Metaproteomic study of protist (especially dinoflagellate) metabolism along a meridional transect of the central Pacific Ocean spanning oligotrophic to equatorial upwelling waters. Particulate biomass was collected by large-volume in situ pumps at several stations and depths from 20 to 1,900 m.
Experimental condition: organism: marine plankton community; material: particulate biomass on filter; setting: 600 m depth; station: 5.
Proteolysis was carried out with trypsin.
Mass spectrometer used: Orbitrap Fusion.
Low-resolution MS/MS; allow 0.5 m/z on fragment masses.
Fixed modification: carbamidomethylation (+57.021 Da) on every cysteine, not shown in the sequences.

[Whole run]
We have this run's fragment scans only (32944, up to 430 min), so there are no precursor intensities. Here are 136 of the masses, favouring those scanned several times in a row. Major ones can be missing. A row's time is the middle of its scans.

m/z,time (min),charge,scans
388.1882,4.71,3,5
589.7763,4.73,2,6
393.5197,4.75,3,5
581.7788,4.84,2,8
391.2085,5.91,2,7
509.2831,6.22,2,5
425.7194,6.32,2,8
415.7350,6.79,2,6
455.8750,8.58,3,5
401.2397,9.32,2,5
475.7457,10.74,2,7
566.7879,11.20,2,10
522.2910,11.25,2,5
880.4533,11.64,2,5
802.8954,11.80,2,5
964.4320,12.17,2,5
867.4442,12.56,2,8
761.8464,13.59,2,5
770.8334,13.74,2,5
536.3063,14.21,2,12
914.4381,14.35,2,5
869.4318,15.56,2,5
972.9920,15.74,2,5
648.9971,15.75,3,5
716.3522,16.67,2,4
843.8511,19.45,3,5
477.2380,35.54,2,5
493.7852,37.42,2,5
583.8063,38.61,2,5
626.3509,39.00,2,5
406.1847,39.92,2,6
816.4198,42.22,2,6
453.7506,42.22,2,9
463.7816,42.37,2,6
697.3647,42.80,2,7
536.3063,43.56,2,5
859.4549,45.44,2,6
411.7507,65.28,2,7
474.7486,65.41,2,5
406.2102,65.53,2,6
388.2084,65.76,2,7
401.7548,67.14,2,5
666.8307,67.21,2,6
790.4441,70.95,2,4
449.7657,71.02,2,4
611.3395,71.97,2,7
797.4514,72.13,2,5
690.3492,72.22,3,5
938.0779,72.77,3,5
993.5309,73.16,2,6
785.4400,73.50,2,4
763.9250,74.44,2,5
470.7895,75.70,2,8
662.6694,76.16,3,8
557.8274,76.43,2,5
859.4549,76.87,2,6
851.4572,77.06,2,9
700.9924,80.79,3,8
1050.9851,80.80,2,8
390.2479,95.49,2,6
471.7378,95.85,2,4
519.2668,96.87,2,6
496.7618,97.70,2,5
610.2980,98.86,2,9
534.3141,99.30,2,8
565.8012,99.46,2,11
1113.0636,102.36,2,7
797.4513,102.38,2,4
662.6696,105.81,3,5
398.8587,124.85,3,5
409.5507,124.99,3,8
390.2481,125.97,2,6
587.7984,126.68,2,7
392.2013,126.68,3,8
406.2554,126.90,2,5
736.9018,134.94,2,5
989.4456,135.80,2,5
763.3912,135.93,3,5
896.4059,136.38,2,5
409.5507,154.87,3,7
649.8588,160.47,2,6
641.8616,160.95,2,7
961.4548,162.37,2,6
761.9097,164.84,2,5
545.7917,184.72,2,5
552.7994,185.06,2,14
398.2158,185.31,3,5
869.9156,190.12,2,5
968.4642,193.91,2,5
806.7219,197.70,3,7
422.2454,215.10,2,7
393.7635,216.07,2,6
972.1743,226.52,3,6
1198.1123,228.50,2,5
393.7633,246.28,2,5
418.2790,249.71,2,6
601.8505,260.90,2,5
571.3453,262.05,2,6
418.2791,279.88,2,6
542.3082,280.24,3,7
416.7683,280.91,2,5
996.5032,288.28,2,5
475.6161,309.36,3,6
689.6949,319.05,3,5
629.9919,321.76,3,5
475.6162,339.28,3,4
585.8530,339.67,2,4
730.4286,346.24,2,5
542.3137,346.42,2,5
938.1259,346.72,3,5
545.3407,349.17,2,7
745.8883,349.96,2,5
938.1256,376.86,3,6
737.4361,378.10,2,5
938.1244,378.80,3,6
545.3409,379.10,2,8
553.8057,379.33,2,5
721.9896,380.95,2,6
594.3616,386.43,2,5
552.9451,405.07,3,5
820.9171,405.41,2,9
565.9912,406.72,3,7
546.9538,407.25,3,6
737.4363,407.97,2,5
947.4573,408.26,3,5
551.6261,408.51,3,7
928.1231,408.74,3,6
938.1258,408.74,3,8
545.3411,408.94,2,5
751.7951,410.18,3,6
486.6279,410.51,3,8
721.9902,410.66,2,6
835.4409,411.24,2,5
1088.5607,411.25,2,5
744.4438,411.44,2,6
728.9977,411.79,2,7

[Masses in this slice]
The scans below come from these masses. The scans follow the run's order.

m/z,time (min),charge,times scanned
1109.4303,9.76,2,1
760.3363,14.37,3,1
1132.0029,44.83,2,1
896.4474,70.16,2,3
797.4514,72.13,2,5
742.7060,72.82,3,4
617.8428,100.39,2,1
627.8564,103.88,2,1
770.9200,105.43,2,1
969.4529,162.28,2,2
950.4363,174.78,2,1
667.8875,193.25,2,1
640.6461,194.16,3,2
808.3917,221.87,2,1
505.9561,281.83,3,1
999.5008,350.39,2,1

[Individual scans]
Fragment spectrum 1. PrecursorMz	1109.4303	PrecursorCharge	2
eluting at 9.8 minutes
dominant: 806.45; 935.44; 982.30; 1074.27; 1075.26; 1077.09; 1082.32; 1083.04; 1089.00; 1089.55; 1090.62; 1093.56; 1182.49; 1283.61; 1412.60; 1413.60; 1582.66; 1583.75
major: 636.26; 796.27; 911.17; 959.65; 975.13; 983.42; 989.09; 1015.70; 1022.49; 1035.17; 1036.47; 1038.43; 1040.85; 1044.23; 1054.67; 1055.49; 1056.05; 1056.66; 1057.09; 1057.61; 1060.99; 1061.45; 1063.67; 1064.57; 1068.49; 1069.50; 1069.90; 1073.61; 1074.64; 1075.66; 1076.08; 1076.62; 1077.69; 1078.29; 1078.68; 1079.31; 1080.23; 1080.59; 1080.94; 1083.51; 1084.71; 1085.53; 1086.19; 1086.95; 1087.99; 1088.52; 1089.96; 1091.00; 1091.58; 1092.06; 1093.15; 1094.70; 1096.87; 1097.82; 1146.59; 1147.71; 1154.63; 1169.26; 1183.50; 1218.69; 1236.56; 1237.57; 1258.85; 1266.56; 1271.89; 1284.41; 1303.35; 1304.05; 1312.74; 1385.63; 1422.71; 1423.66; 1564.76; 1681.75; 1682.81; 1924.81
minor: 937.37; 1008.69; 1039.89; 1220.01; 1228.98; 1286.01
Marked peaks:
ion	m/z
y7	796.27
y9 +GE	982.30
y11 +AE	1182.49
y12 +T	1283.61
y13 +E	1412.60
y15 +GI	1582.66
y16 +V	1681.75
b5	636.26
b7 +GI	806.45
b8 +E	935.44
b9 +T	1036.47
b11 +AE	1236.56
b13 +GE	1422.71
b10-H2O	1089.55
y9 13C	983.42
y11 13C	1183.50
b11 13C	1237.57
y13 13C	1413.60
b13 13C	1423.66
y15 13C	1583.75
y16 13C	1682.81
Possible sequences: {"DYEEVGIETAEGEGEEEDM[Oxidation]A": 0.70, "DYEEVGIETAEGEGEEEGM[Oxidation]E": 0.20}
More than one sequence is compatible with the scan.

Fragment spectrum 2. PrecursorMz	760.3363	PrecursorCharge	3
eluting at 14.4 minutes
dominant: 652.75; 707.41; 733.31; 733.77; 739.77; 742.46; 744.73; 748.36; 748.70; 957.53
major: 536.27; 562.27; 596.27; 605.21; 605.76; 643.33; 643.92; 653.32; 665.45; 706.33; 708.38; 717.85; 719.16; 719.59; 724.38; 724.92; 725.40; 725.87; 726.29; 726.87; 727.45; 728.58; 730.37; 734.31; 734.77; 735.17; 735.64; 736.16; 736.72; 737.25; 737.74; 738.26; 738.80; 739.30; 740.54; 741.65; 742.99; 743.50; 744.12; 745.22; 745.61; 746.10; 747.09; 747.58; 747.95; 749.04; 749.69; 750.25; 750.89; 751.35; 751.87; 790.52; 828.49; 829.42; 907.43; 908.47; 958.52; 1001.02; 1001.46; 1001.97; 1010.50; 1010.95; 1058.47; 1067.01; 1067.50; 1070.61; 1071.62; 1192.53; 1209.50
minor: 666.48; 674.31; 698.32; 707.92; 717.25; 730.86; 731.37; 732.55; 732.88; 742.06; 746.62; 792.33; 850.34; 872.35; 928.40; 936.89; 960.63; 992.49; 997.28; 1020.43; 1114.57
Marked peaks:
ion	m/z
y4	536.27
y5 +E	665.45
y6 +Y	828.49
y13 2+	744.73
b7	792.33
b8 +D	907.43
b14 2+	726.29
b16 2+ +YE	872.35
b17 2+ +E	936.89
b5 or b10 2+	562.27
y6 13C	829.42
Possible sequences: {"M[Oxidation]ISDVDDDESGTIGYEEFLK": 0.65}

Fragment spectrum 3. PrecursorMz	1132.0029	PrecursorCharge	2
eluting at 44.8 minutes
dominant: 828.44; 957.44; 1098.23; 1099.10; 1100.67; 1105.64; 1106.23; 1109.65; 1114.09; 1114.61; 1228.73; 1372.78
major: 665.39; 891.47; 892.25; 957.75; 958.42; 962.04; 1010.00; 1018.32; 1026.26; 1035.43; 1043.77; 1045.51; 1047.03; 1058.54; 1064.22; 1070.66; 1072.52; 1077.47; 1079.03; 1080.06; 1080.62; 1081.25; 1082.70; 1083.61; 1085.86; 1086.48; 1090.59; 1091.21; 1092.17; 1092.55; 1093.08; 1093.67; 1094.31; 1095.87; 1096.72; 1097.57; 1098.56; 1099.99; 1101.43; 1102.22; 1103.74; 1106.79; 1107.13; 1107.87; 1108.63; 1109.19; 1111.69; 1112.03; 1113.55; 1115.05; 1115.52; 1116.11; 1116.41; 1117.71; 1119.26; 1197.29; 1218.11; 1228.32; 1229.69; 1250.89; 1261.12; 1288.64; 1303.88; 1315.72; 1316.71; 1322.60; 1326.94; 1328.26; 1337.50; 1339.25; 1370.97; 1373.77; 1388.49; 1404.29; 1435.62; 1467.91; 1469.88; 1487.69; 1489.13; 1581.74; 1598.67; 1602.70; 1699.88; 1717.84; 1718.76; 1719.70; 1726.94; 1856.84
Marked peaks:
ion	m/z
y5	665.39
y6 +Y	828.44
y12	1372.78
y13 +D	1487.69
y14 +D	1602.70
y15 +D	1717.84
y18 2+ +SDV	1010.00
b8	891.47
b14	1435.62
b15 +Y	1598.67
b17 +EE	1856.84
y12 13C	1373.77
y15 13C	1718.76
Possible sequences: {"MISDVDDDESGTIGYEEFLK": 0.95}

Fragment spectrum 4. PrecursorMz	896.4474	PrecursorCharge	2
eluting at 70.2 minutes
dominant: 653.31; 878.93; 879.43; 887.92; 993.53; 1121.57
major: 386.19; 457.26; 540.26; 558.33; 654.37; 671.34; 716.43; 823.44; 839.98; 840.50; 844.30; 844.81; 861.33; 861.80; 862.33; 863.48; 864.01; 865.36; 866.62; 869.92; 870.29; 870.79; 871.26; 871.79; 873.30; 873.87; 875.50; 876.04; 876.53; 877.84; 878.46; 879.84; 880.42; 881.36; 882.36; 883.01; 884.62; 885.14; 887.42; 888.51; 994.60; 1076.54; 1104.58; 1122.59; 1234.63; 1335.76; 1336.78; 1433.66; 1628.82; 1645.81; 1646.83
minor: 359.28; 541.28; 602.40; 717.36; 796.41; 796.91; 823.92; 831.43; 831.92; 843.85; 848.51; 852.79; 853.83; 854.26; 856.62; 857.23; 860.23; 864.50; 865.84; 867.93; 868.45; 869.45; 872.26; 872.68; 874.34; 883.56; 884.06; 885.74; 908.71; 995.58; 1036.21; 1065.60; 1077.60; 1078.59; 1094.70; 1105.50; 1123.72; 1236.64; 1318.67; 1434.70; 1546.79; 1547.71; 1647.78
Marked peaks:
ion	m/z
y3 +LVK	359.28
y5 +NE	602.40
y6 +N	716.43
y7 +Y	879.43
y8 +N	993.53
y9 +Q	1121.57
y10 +L	1234.63
y11 +T	1335.76
y14 2+ +QGA	796.41
y15 2+ +S	839.98
b4	386.19
b5 +A	457.26
b6 +T	558.33
b7 +L	671.34
b10 +QNY	1076.54
b13 +NNE	1433.66
b14 +L	1546.79
b15 +V	1645.81
y9-NH3	1104.58
y11-NH3	1318.67
b6-H2O	540.26
b7-H2O	653.31
b15-NH3	1628.82
prec-H2O 2+	887.92
y6 13C	717.36
y8 13C	994.60
b10 13C	1077.60
y9-NH3 13C	1105.50
y9 13C	1122.59
y11 13C	1336.78
b13 13C	1434.70
b14 13C	1547.71
b15 13C	1646.83
Possible sequences: {"[Acetyl]-ASQGATLQNYNNELVK": 0.99}

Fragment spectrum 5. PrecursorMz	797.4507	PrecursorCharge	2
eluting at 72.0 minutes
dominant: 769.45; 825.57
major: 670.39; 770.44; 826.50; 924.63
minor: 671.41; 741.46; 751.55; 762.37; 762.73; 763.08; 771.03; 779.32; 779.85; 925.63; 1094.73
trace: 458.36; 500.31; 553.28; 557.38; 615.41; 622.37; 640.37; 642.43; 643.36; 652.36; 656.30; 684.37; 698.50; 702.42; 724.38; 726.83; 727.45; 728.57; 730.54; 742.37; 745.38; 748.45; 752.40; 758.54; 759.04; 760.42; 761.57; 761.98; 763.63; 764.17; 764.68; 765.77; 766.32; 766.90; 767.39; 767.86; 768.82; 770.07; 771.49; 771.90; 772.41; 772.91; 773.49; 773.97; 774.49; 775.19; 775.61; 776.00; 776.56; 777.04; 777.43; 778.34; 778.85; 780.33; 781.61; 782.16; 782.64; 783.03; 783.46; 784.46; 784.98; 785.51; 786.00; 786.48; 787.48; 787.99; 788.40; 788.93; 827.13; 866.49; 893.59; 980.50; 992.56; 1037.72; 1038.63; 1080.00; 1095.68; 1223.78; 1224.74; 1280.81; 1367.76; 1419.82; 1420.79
Marked peaks:
ion	m/z
y9	825.57
y12 +GVL	1094.73
y13 +E	1223.78
b8	769.45
b8-H2O	751.55
a8	741.46
b8-H2O 13C	752.40
y9 13C	826.50
y12 13C	1095.68
y13 13C	1224.74
Possible sequences: {"AAVEEGVLPGGGVALVR": 0.50}

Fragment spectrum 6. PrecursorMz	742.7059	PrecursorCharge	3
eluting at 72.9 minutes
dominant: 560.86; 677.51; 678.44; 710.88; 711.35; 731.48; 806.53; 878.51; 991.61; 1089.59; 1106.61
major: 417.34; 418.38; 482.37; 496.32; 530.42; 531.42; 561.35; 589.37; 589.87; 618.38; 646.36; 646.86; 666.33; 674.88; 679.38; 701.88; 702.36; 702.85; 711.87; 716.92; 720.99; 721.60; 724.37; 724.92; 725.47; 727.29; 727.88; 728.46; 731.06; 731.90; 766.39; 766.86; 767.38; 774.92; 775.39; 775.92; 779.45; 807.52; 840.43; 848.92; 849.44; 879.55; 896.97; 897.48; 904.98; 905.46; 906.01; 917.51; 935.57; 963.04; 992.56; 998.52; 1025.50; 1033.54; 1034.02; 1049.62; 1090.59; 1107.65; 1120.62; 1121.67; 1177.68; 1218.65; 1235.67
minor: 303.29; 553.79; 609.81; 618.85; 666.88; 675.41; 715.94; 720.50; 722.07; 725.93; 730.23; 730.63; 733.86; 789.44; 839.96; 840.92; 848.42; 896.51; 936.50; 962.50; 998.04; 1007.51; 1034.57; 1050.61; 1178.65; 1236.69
Marked peaks:
ion	m/z
y2 +RK	303.29
y6	677.51
y10	1120.62
y10 2+	560.86
y12 2+ +GN[Deamidated]	646.86
b6	561.35
b11	1106.61
b11 2+	553.79
b14 2+ +ESV	711.35
b15 2+ +Q	775.39
b19 2+	962.50
b10 2+ or y9 2+	496.32
y11 2+ or b12 2+	618.38
y9 or b10	991.61
y11-NH3 or b12-NH3	1218.65
y11 or b12	1235.67
b11 13C	1107.65
y10 13C	1121.67
Possible sequences: {"SSITATLM[Oxidation]LGN[Deamidated]ESVQSESARK": 0.30, "SSITATLM[Oxidation]LGNESVQ[Deamidated]SESARK": 0.10, "IGLFQSEMLTGNQLASVDFR": 0.10, "SSITATLM[Oxidation]LGNESVQSESARK as its M+1 isotope": 0.10}

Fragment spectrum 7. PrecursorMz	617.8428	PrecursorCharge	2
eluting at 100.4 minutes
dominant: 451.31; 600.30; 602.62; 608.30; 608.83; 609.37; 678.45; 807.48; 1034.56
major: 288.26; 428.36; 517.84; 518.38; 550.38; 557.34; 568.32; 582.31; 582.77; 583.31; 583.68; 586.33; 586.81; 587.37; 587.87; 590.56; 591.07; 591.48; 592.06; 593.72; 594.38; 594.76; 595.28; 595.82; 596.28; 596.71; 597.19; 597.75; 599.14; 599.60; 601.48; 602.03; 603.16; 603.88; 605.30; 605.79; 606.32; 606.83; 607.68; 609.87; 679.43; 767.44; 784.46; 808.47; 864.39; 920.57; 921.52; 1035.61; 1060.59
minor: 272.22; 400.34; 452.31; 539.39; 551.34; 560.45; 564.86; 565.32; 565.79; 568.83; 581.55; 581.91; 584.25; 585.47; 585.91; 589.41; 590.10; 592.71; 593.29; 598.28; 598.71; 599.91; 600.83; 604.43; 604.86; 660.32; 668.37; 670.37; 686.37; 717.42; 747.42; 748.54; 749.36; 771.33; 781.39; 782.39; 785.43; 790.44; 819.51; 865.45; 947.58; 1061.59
Marked peaks:
ion	m/z
y2 +LR	288.26
y3 +Y	451.31
y4 +V	550.38
y5 +Q	678.45
y6 +E	807.48
y7 +L	920.57
y8 +N	1034.56
b4	428.36
b5 +E	557.34
b7 +QV	784.46
b8 +Y	947.58
b9 +L	1060.59
y6-NH3	790.44
b6-NH3	668.37
b7-NH3	767.44
a4	400.34
prec-H2O 2+	608.83
y3 13C	452.31
y4 13C	551.34
y5 13C	679.43
b7 13C	785.43
y6 13C	808.47
y7 13C	921.52
y8 13C	1035.61
b9 13C	1061.59
Possible sequences: {"VTNLEQVYLR": 0.99}

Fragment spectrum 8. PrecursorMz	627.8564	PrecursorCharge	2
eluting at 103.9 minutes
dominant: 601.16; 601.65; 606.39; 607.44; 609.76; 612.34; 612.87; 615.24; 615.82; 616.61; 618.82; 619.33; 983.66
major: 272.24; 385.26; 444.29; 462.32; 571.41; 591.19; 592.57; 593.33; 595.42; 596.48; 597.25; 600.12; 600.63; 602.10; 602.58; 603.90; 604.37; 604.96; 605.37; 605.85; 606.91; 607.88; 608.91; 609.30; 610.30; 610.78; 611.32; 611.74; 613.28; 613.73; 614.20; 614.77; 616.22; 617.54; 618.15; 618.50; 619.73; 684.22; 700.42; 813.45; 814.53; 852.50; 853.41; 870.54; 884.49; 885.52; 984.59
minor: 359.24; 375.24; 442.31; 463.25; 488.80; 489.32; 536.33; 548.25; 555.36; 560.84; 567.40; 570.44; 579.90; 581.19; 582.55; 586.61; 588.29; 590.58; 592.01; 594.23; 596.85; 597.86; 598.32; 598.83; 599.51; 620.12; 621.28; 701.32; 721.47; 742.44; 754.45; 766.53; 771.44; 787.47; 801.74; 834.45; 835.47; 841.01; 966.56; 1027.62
Marked peaks:
ion	m/z
y3 +LPR	385.26
y5 +SV	571.41
y6 +E	700.42
y7 +L	813.45
y8 +A	884.49
b5	442.31
b6 +L	555.36
b8 +ES	771.44
b9 +V	870.54
b10 +L	983.66
b9-H2O	852.50
y2 or a3	272.24
prec-H2O 2+	619.33
y6 13C	701.32
b10 13C	984.59
Possible sequences: {"EVAAALESVLPR": 0.90}

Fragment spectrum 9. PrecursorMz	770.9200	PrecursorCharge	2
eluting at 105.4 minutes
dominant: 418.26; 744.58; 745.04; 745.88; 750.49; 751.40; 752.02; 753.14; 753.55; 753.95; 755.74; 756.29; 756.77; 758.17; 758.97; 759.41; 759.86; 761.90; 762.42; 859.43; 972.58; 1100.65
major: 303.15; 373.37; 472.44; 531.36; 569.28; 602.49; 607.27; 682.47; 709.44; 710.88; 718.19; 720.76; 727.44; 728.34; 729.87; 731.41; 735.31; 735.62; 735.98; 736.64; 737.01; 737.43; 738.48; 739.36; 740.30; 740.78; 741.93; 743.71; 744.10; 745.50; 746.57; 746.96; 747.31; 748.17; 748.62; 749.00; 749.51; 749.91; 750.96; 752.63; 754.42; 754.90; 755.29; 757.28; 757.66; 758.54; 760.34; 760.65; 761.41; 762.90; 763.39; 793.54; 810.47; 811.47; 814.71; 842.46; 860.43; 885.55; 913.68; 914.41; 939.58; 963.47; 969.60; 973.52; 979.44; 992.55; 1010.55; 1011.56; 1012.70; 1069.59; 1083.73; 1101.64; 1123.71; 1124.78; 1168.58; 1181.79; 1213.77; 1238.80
Marked peaks:
ion	m/z
y2 +QR	303.15
y3 +D	418.26
y4 +L	531.36
y5 +A	602.49
y6 +E	731.41
y7 +Q	859.43
y8 +L	972.58
y9 +Q	1100.65
y10 +I	1213.77
b5	569.28
b6 +L	682.47
b7 +Q	810.47
b8 +E	939.58
b9 +A	1010.55
b10 +L	1123.71
b11 +D	1238.80
y7-NH3	842.46
b7-NH3	793.54
b9-H2O	992.55
prec-H2O 2+	761.90
y7 13C	860.43
y8 13C	973.52
y9 13C	1101.64
b10 13C	1124.78
Possible sequences: {"LDVIQLQEALDQR": 0.99}

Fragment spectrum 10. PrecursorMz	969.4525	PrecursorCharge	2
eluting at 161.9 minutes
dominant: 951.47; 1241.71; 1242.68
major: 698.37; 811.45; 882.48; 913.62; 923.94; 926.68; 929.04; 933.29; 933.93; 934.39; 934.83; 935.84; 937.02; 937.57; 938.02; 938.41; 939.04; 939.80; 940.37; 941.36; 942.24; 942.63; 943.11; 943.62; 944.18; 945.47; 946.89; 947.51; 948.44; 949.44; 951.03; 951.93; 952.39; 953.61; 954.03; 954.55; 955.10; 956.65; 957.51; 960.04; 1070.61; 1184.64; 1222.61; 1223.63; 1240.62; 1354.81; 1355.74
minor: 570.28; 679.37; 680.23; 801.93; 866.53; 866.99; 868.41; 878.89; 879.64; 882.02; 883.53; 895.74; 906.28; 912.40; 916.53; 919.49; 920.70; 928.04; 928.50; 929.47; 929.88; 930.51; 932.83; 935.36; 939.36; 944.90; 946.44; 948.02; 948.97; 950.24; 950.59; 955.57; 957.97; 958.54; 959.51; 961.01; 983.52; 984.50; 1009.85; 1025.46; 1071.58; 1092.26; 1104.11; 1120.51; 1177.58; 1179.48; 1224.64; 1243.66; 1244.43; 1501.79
Marked peaks:
ion	m/z
y4	570.28
y5 +Q	698.37
y6 +I	811.45
y7 +A	882.48
y8 +T	983.52
y9 +S	1070.61
y10 +N	1184.64
y11 +G	1241.71
y12 +I	1354.81
y13 +F	1501.79
b8	868.41
b12	1240.62
b6-H2O	679.37
b9-H2O	937.57
b12-H2O	1222.61
b12-NH3 or y11-H2O	1223.63
y7 13C	883.53
y9 13C	1071.58
y11 13C	1242.68
y12 13C	1355.74
Possible sequences: {"M[Oxidation]STTFIGNSTAIQEM[Oxidation]FK": 0.99}

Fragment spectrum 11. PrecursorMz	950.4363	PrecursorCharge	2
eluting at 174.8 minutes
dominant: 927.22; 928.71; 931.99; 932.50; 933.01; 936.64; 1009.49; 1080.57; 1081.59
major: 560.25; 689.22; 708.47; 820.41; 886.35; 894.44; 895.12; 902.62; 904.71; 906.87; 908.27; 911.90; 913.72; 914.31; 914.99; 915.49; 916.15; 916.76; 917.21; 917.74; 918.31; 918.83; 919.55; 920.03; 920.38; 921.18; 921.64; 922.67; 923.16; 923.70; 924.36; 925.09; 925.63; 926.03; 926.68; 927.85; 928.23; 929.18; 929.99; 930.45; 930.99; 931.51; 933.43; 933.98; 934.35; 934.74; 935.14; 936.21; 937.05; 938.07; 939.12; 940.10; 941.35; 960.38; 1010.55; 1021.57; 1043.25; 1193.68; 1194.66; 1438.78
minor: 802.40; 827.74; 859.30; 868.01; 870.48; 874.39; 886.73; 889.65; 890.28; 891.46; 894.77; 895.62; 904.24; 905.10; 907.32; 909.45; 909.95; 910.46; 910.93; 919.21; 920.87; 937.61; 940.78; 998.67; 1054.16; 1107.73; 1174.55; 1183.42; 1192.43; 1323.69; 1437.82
Marked peaks:
ion	m/z
y6	708.47
y7 +W	894.44
y8 +D	1009.49
y9 +A	1080.57
y10 +I	1193.68
y12 +DE	1437.82
b7	820.41
b10 +ADW	1192.43
b5-H2O	560.25
b6-H2O	689.22
b7-H2O	802.40
b10-H2O	1174.55
y8 13C	1010.55
y9 13C	1081.59
y10 13C	1194.66
Possible sequences: {"EEGFDEIADWFETLAK": 0.90}

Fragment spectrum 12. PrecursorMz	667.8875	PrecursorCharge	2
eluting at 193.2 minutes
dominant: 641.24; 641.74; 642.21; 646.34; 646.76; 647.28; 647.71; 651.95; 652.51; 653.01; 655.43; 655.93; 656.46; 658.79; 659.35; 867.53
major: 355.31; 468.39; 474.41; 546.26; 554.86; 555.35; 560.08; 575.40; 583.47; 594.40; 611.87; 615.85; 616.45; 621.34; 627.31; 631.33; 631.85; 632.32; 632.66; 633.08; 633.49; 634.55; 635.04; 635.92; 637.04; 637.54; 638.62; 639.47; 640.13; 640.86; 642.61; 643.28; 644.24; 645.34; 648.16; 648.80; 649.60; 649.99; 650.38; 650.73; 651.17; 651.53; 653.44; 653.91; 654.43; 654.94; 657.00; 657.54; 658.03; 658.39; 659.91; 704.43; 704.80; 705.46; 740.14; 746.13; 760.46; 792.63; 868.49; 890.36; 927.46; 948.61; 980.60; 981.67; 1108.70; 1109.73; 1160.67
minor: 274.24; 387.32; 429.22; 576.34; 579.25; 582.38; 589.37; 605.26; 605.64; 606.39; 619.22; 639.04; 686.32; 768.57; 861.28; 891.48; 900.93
Marked peaks:
ion	m/z
y2 +VR	274.24
y3 +I	387.32
y4 +S	474.41
y5 +T	575.40
y6 +E	704.43
y7 +Y	867.53
y8 +L	980.60
y9 +Q	1108.70
y9 2+	554.86
b3 +IIQ	355.31
b4 +L	468.39
b5 +Y	631.33
b6 +E	760.46
b7 +T	861.28
b8 +S	948.61
b10 +IV	1160.67
prec-H2O 2+	658.79
y5 13C	576.34
y7 13C	868.49
y8 13C	981.67
y9 13C	1109.73
Possible sequences: {"IIQLYETSIVR": 0.99}

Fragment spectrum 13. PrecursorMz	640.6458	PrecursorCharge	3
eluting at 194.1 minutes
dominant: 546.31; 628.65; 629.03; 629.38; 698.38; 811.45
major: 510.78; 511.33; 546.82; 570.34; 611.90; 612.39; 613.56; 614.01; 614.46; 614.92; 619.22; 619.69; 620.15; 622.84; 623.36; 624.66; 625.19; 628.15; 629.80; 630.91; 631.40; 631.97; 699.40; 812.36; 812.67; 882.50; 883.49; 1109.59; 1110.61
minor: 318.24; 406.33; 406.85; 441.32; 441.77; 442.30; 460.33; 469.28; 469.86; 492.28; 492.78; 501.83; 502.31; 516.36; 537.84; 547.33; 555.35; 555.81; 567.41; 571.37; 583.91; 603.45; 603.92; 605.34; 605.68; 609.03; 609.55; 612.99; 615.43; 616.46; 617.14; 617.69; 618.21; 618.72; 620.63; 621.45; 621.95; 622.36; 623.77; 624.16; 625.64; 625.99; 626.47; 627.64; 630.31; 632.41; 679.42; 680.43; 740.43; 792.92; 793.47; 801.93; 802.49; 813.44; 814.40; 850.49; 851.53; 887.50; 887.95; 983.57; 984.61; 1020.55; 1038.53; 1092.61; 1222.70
Marked peaks:
ion	m/z
y3 +M[Oxidation]FK	441.32
y4 +E	570.34
y5 +Q	698.38
y6 +I	811.45
y6 2+	406.33
y7 +A	882.50
y7 2+	441.77
y8 +T	983.57
y8 2+	492.28
y14 2+	801.93
b3 +M[Oxidation]AV	318.24
b6 +TFL	679.42
b8 +GN	850.49
b9 2+ +S	469.28
b10 +T	1038.53
b11 +A	1109.59
b11 2+	555.35
b12 +I	1222.70
b12 2+	611.90
b14 2+ +QE	740.43
y10-H2O 2+	583.91
y14-H2O 2+	792.92
b9-H2O 2+	460.33
b10-H2O	1020.55
b11-H2O 2+	546.31
y4 13C	571.37
y5 13C	699.40
y6 13C	812.36
y7 13C	883.49
y8 13C	984.61
b11 13C	1110.61
Possible sequences: {"M[Oxidation]AVTFLGNSTAIQEM[Oxidation]FK": 0.99}

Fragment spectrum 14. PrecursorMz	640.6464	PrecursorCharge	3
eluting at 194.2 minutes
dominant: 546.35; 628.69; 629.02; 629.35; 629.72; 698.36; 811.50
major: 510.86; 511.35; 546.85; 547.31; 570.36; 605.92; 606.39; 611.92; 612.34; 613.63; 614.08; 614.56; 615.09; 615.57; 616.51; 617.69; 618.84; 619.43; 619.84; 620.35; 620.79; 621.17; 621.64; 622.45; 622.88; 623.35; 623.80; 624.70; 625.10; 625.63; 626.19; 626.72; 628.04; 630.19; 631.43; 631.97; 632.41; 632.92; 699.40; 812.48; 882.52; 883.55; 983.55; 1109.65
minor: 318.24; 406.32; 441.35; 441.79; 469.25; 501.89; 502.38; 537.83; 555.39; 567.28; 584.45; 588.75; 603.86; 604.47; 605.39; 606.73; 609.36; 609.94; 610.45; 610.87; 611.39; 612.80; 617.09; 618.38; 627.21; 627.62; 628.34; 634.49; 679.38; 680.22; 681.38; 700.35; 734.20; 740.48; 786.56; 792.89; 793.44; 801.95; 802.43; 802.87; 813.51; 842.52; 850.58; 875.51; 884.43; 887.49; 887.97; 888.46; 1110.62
The same precursor as scan 13 and at about the same time. Shared peaks include that scan's y3, y4, y5, y6, y7, y7 2+, y8 and y14 2+.
Marked peaks:
ion	m/z
y3 +M[Oxidation]FK	441.35
y4 +E	570.36
y5 +Q	698.36
y6 +I	811.50
y7 +A	882.52
y7 2+	441.79
y8 +T	983.55
y14 2+	801.95
b3 +M[Oxidation]AV	318.24
b6 +TFL	679.38
b8 +GN	850.58
b11 +STA	1109.65
b11 2+	555.39
b12 2+ +I	611.92
b14 2+ +QE	740.48
y5-NH3	681.38
y15-H2O 2+	842.52
b11-H2O 2+	546.35
y5 13C	699.40
y6 13C	812.48
y7 13C	883.55
b11 13C	1110.62
Possible sequences: {"M[Oxidation]AVTFLGNSTAIQEM[Oxidation]FK": 0.90}

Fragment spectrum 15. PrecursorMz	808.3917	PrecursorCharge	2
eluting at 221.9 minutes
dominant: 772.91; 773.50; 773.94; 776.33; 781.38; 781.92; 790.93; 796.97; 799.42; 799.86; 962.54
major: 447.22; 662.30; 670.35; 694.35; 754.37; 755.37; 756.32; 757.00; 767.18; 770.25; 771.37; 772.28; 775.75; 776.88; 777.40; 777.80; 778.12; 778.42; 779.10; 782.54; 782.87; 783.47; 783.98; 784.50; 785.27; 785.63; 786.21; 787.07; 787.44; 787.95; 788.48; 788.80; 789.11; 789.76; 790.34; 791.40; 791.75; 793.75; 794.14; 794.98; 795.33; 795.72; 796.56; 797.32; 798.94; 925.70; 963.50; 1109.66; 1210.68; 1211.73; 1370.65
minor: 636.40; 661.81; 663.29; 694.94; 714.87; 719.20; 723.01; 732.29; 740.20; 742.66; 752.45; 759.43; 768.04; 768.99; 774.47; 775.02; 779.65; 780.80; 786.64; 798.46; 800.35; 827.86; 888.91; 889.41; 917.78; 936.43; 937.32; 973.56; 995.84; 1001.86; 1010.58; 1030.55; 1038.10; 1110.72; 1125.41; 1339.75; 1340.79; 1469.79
Marked peaks:
ion	m/z
y4	447.22
y6 +SQ	662.30
y7 +N	776.33
y8 +W	962.54
y9 +F	1109.66
y10 +T	1210.68
y11 +E	1339.75
y11 2+	670.35
b11	1370.65
b12 +V	1469.79
y7-NH3	759.43
b5-H2O	636.40
b7-H2O	936.43
prec-H2O 2+	799.42
y8 13C	963.50
y9 13C	1110.72
y10 13C	1211.73
y11 13C	1340.79
Possible sequences: {"LYETFWNSQSNVK": 0.90}

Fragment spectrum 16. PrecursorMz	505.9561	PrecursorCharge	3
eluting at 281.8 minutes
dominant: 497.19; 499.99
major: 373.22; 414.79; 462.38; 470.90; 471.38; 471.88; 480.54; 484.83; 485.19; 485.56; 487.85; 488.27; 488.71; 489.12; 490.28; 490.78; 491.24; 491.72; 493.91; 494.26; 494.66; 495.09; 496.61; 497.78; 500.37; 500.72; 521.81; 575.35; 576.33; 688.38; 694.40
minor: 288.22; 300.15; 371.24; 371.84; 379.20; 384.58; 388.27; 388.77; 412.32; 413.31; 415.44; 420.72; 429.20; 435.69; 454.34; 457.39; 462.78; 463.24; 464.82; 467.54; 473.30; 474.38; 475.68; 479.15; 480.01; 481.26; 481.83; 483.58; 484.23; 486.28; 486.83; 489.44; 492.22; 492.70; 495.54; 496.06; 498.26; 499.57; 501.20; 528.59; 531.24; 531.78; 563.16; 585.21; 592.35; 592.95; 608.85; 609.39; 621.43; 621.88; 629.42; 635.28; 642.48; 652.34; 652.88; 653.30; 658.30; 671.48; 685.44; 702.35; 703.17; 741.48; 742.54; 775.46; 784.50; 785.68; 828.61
Marked peaks:
ion	m/z
y3 +PEK	373.22
y5 +TT	575.35
y6 +L	688.38
y7 +S	775.46
y7 2+	388.27
y12 2+	694.40
b6	642.48
b7 +V	741.48
b7 2+	371.24
b8 +S	828.61
b8 2+	414.79
b9 2+ +L	471.38
b10 2+ +T	521.81
b13 2+ or y12-H2O 2+	685.44
prec-H2O 3+	499.99
y5 13C	576.33
Possible sequences: {"AGLRPFVSLTTPEK": 0.99}

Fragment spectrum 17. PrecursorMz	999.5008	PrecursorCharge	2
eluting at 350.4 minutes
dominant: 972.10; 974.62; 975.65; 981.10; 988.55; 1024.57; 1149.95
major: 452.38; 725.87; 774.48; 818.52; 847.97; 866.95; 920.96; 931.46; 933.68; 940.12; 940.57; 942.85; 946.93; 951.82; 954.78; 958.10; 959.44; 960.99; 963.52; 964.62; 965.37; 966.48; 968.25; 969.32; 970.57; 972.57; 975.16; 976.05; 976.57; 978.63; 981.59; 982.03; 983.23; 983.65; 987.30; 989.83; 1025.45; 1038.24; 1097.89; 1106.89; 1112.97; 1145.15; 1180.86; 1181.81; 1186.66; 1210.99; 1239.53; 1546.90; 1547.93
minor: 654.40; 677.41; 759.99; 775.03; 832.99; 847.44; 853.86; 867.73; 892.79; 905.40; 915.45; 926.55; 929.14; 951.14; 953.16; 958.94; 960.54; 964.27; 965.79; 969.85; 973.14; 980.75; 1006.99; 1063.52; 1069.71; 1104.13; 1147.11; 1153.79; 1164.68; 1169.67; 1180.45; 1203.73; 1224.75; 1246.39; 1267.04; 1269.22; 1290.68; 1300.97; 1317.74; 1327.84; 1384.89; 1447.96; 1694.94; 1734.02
Marked peaks:
ion	m/z
y4	452.38
y9	1024.57
y10 +R	1180.86
y11 +F	1327.84
b8	818.52
b9 +R	974.62
b11 +PD	1186.66
b13 +NF	1447.96
b14 +V	1546.90
b17 2+ +FGQ	940.12
b7-NH3	654.40
b11-NH3	1169.67
b16-NH3	1734.02
y9 13C	1025.45
y10 13C	1181.81
b14 13C	1547.93
Possible sequences: {"AGPFGQLFRPDNFVFGQT": 0.99}

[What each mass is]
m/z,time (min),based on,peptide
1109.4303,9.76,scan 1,DYEEVGIETAEGEGEEEDM[Oxidation]A (uncertain)
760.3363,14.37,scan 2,M[Oxidation]ISDVDDDESGTIGYEEFLK (uncertain)
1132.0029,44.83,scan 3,MISDVDDDESGTIGYEEFLK
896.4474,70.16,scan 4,[Acetyl]-ASQGATLQNYNNELVK
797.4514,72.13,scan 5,AAVEEGVLPGGGVALVR (only a guess)
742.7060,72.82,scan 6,SSITATLM[Oxidation]LGN[Deamidated]ESVQSESARK (only a guess)
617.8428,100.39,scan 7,VTNLEQVYLR
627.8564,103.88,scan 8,EVAAALESVLPR
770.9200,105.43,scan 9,LDVIQLQEALDQR
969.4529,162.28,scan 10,M[Oxidation]STTFIGNSTAIQEM[Oxidation]FK
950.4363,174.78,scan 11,EEGFDEIADWFETLAK
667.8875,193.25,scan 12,IIQLYETSIVR
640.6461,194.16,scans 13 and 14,M[Oxidation]AVTFLGNSTAIQEM[Oxidation]FK
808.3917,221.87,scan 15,LYETFWNSQSNVK
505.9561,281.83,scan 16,AGLRPFVSLTTPEK
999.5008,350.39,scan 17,AGPFGQLFRPDNFVFGQT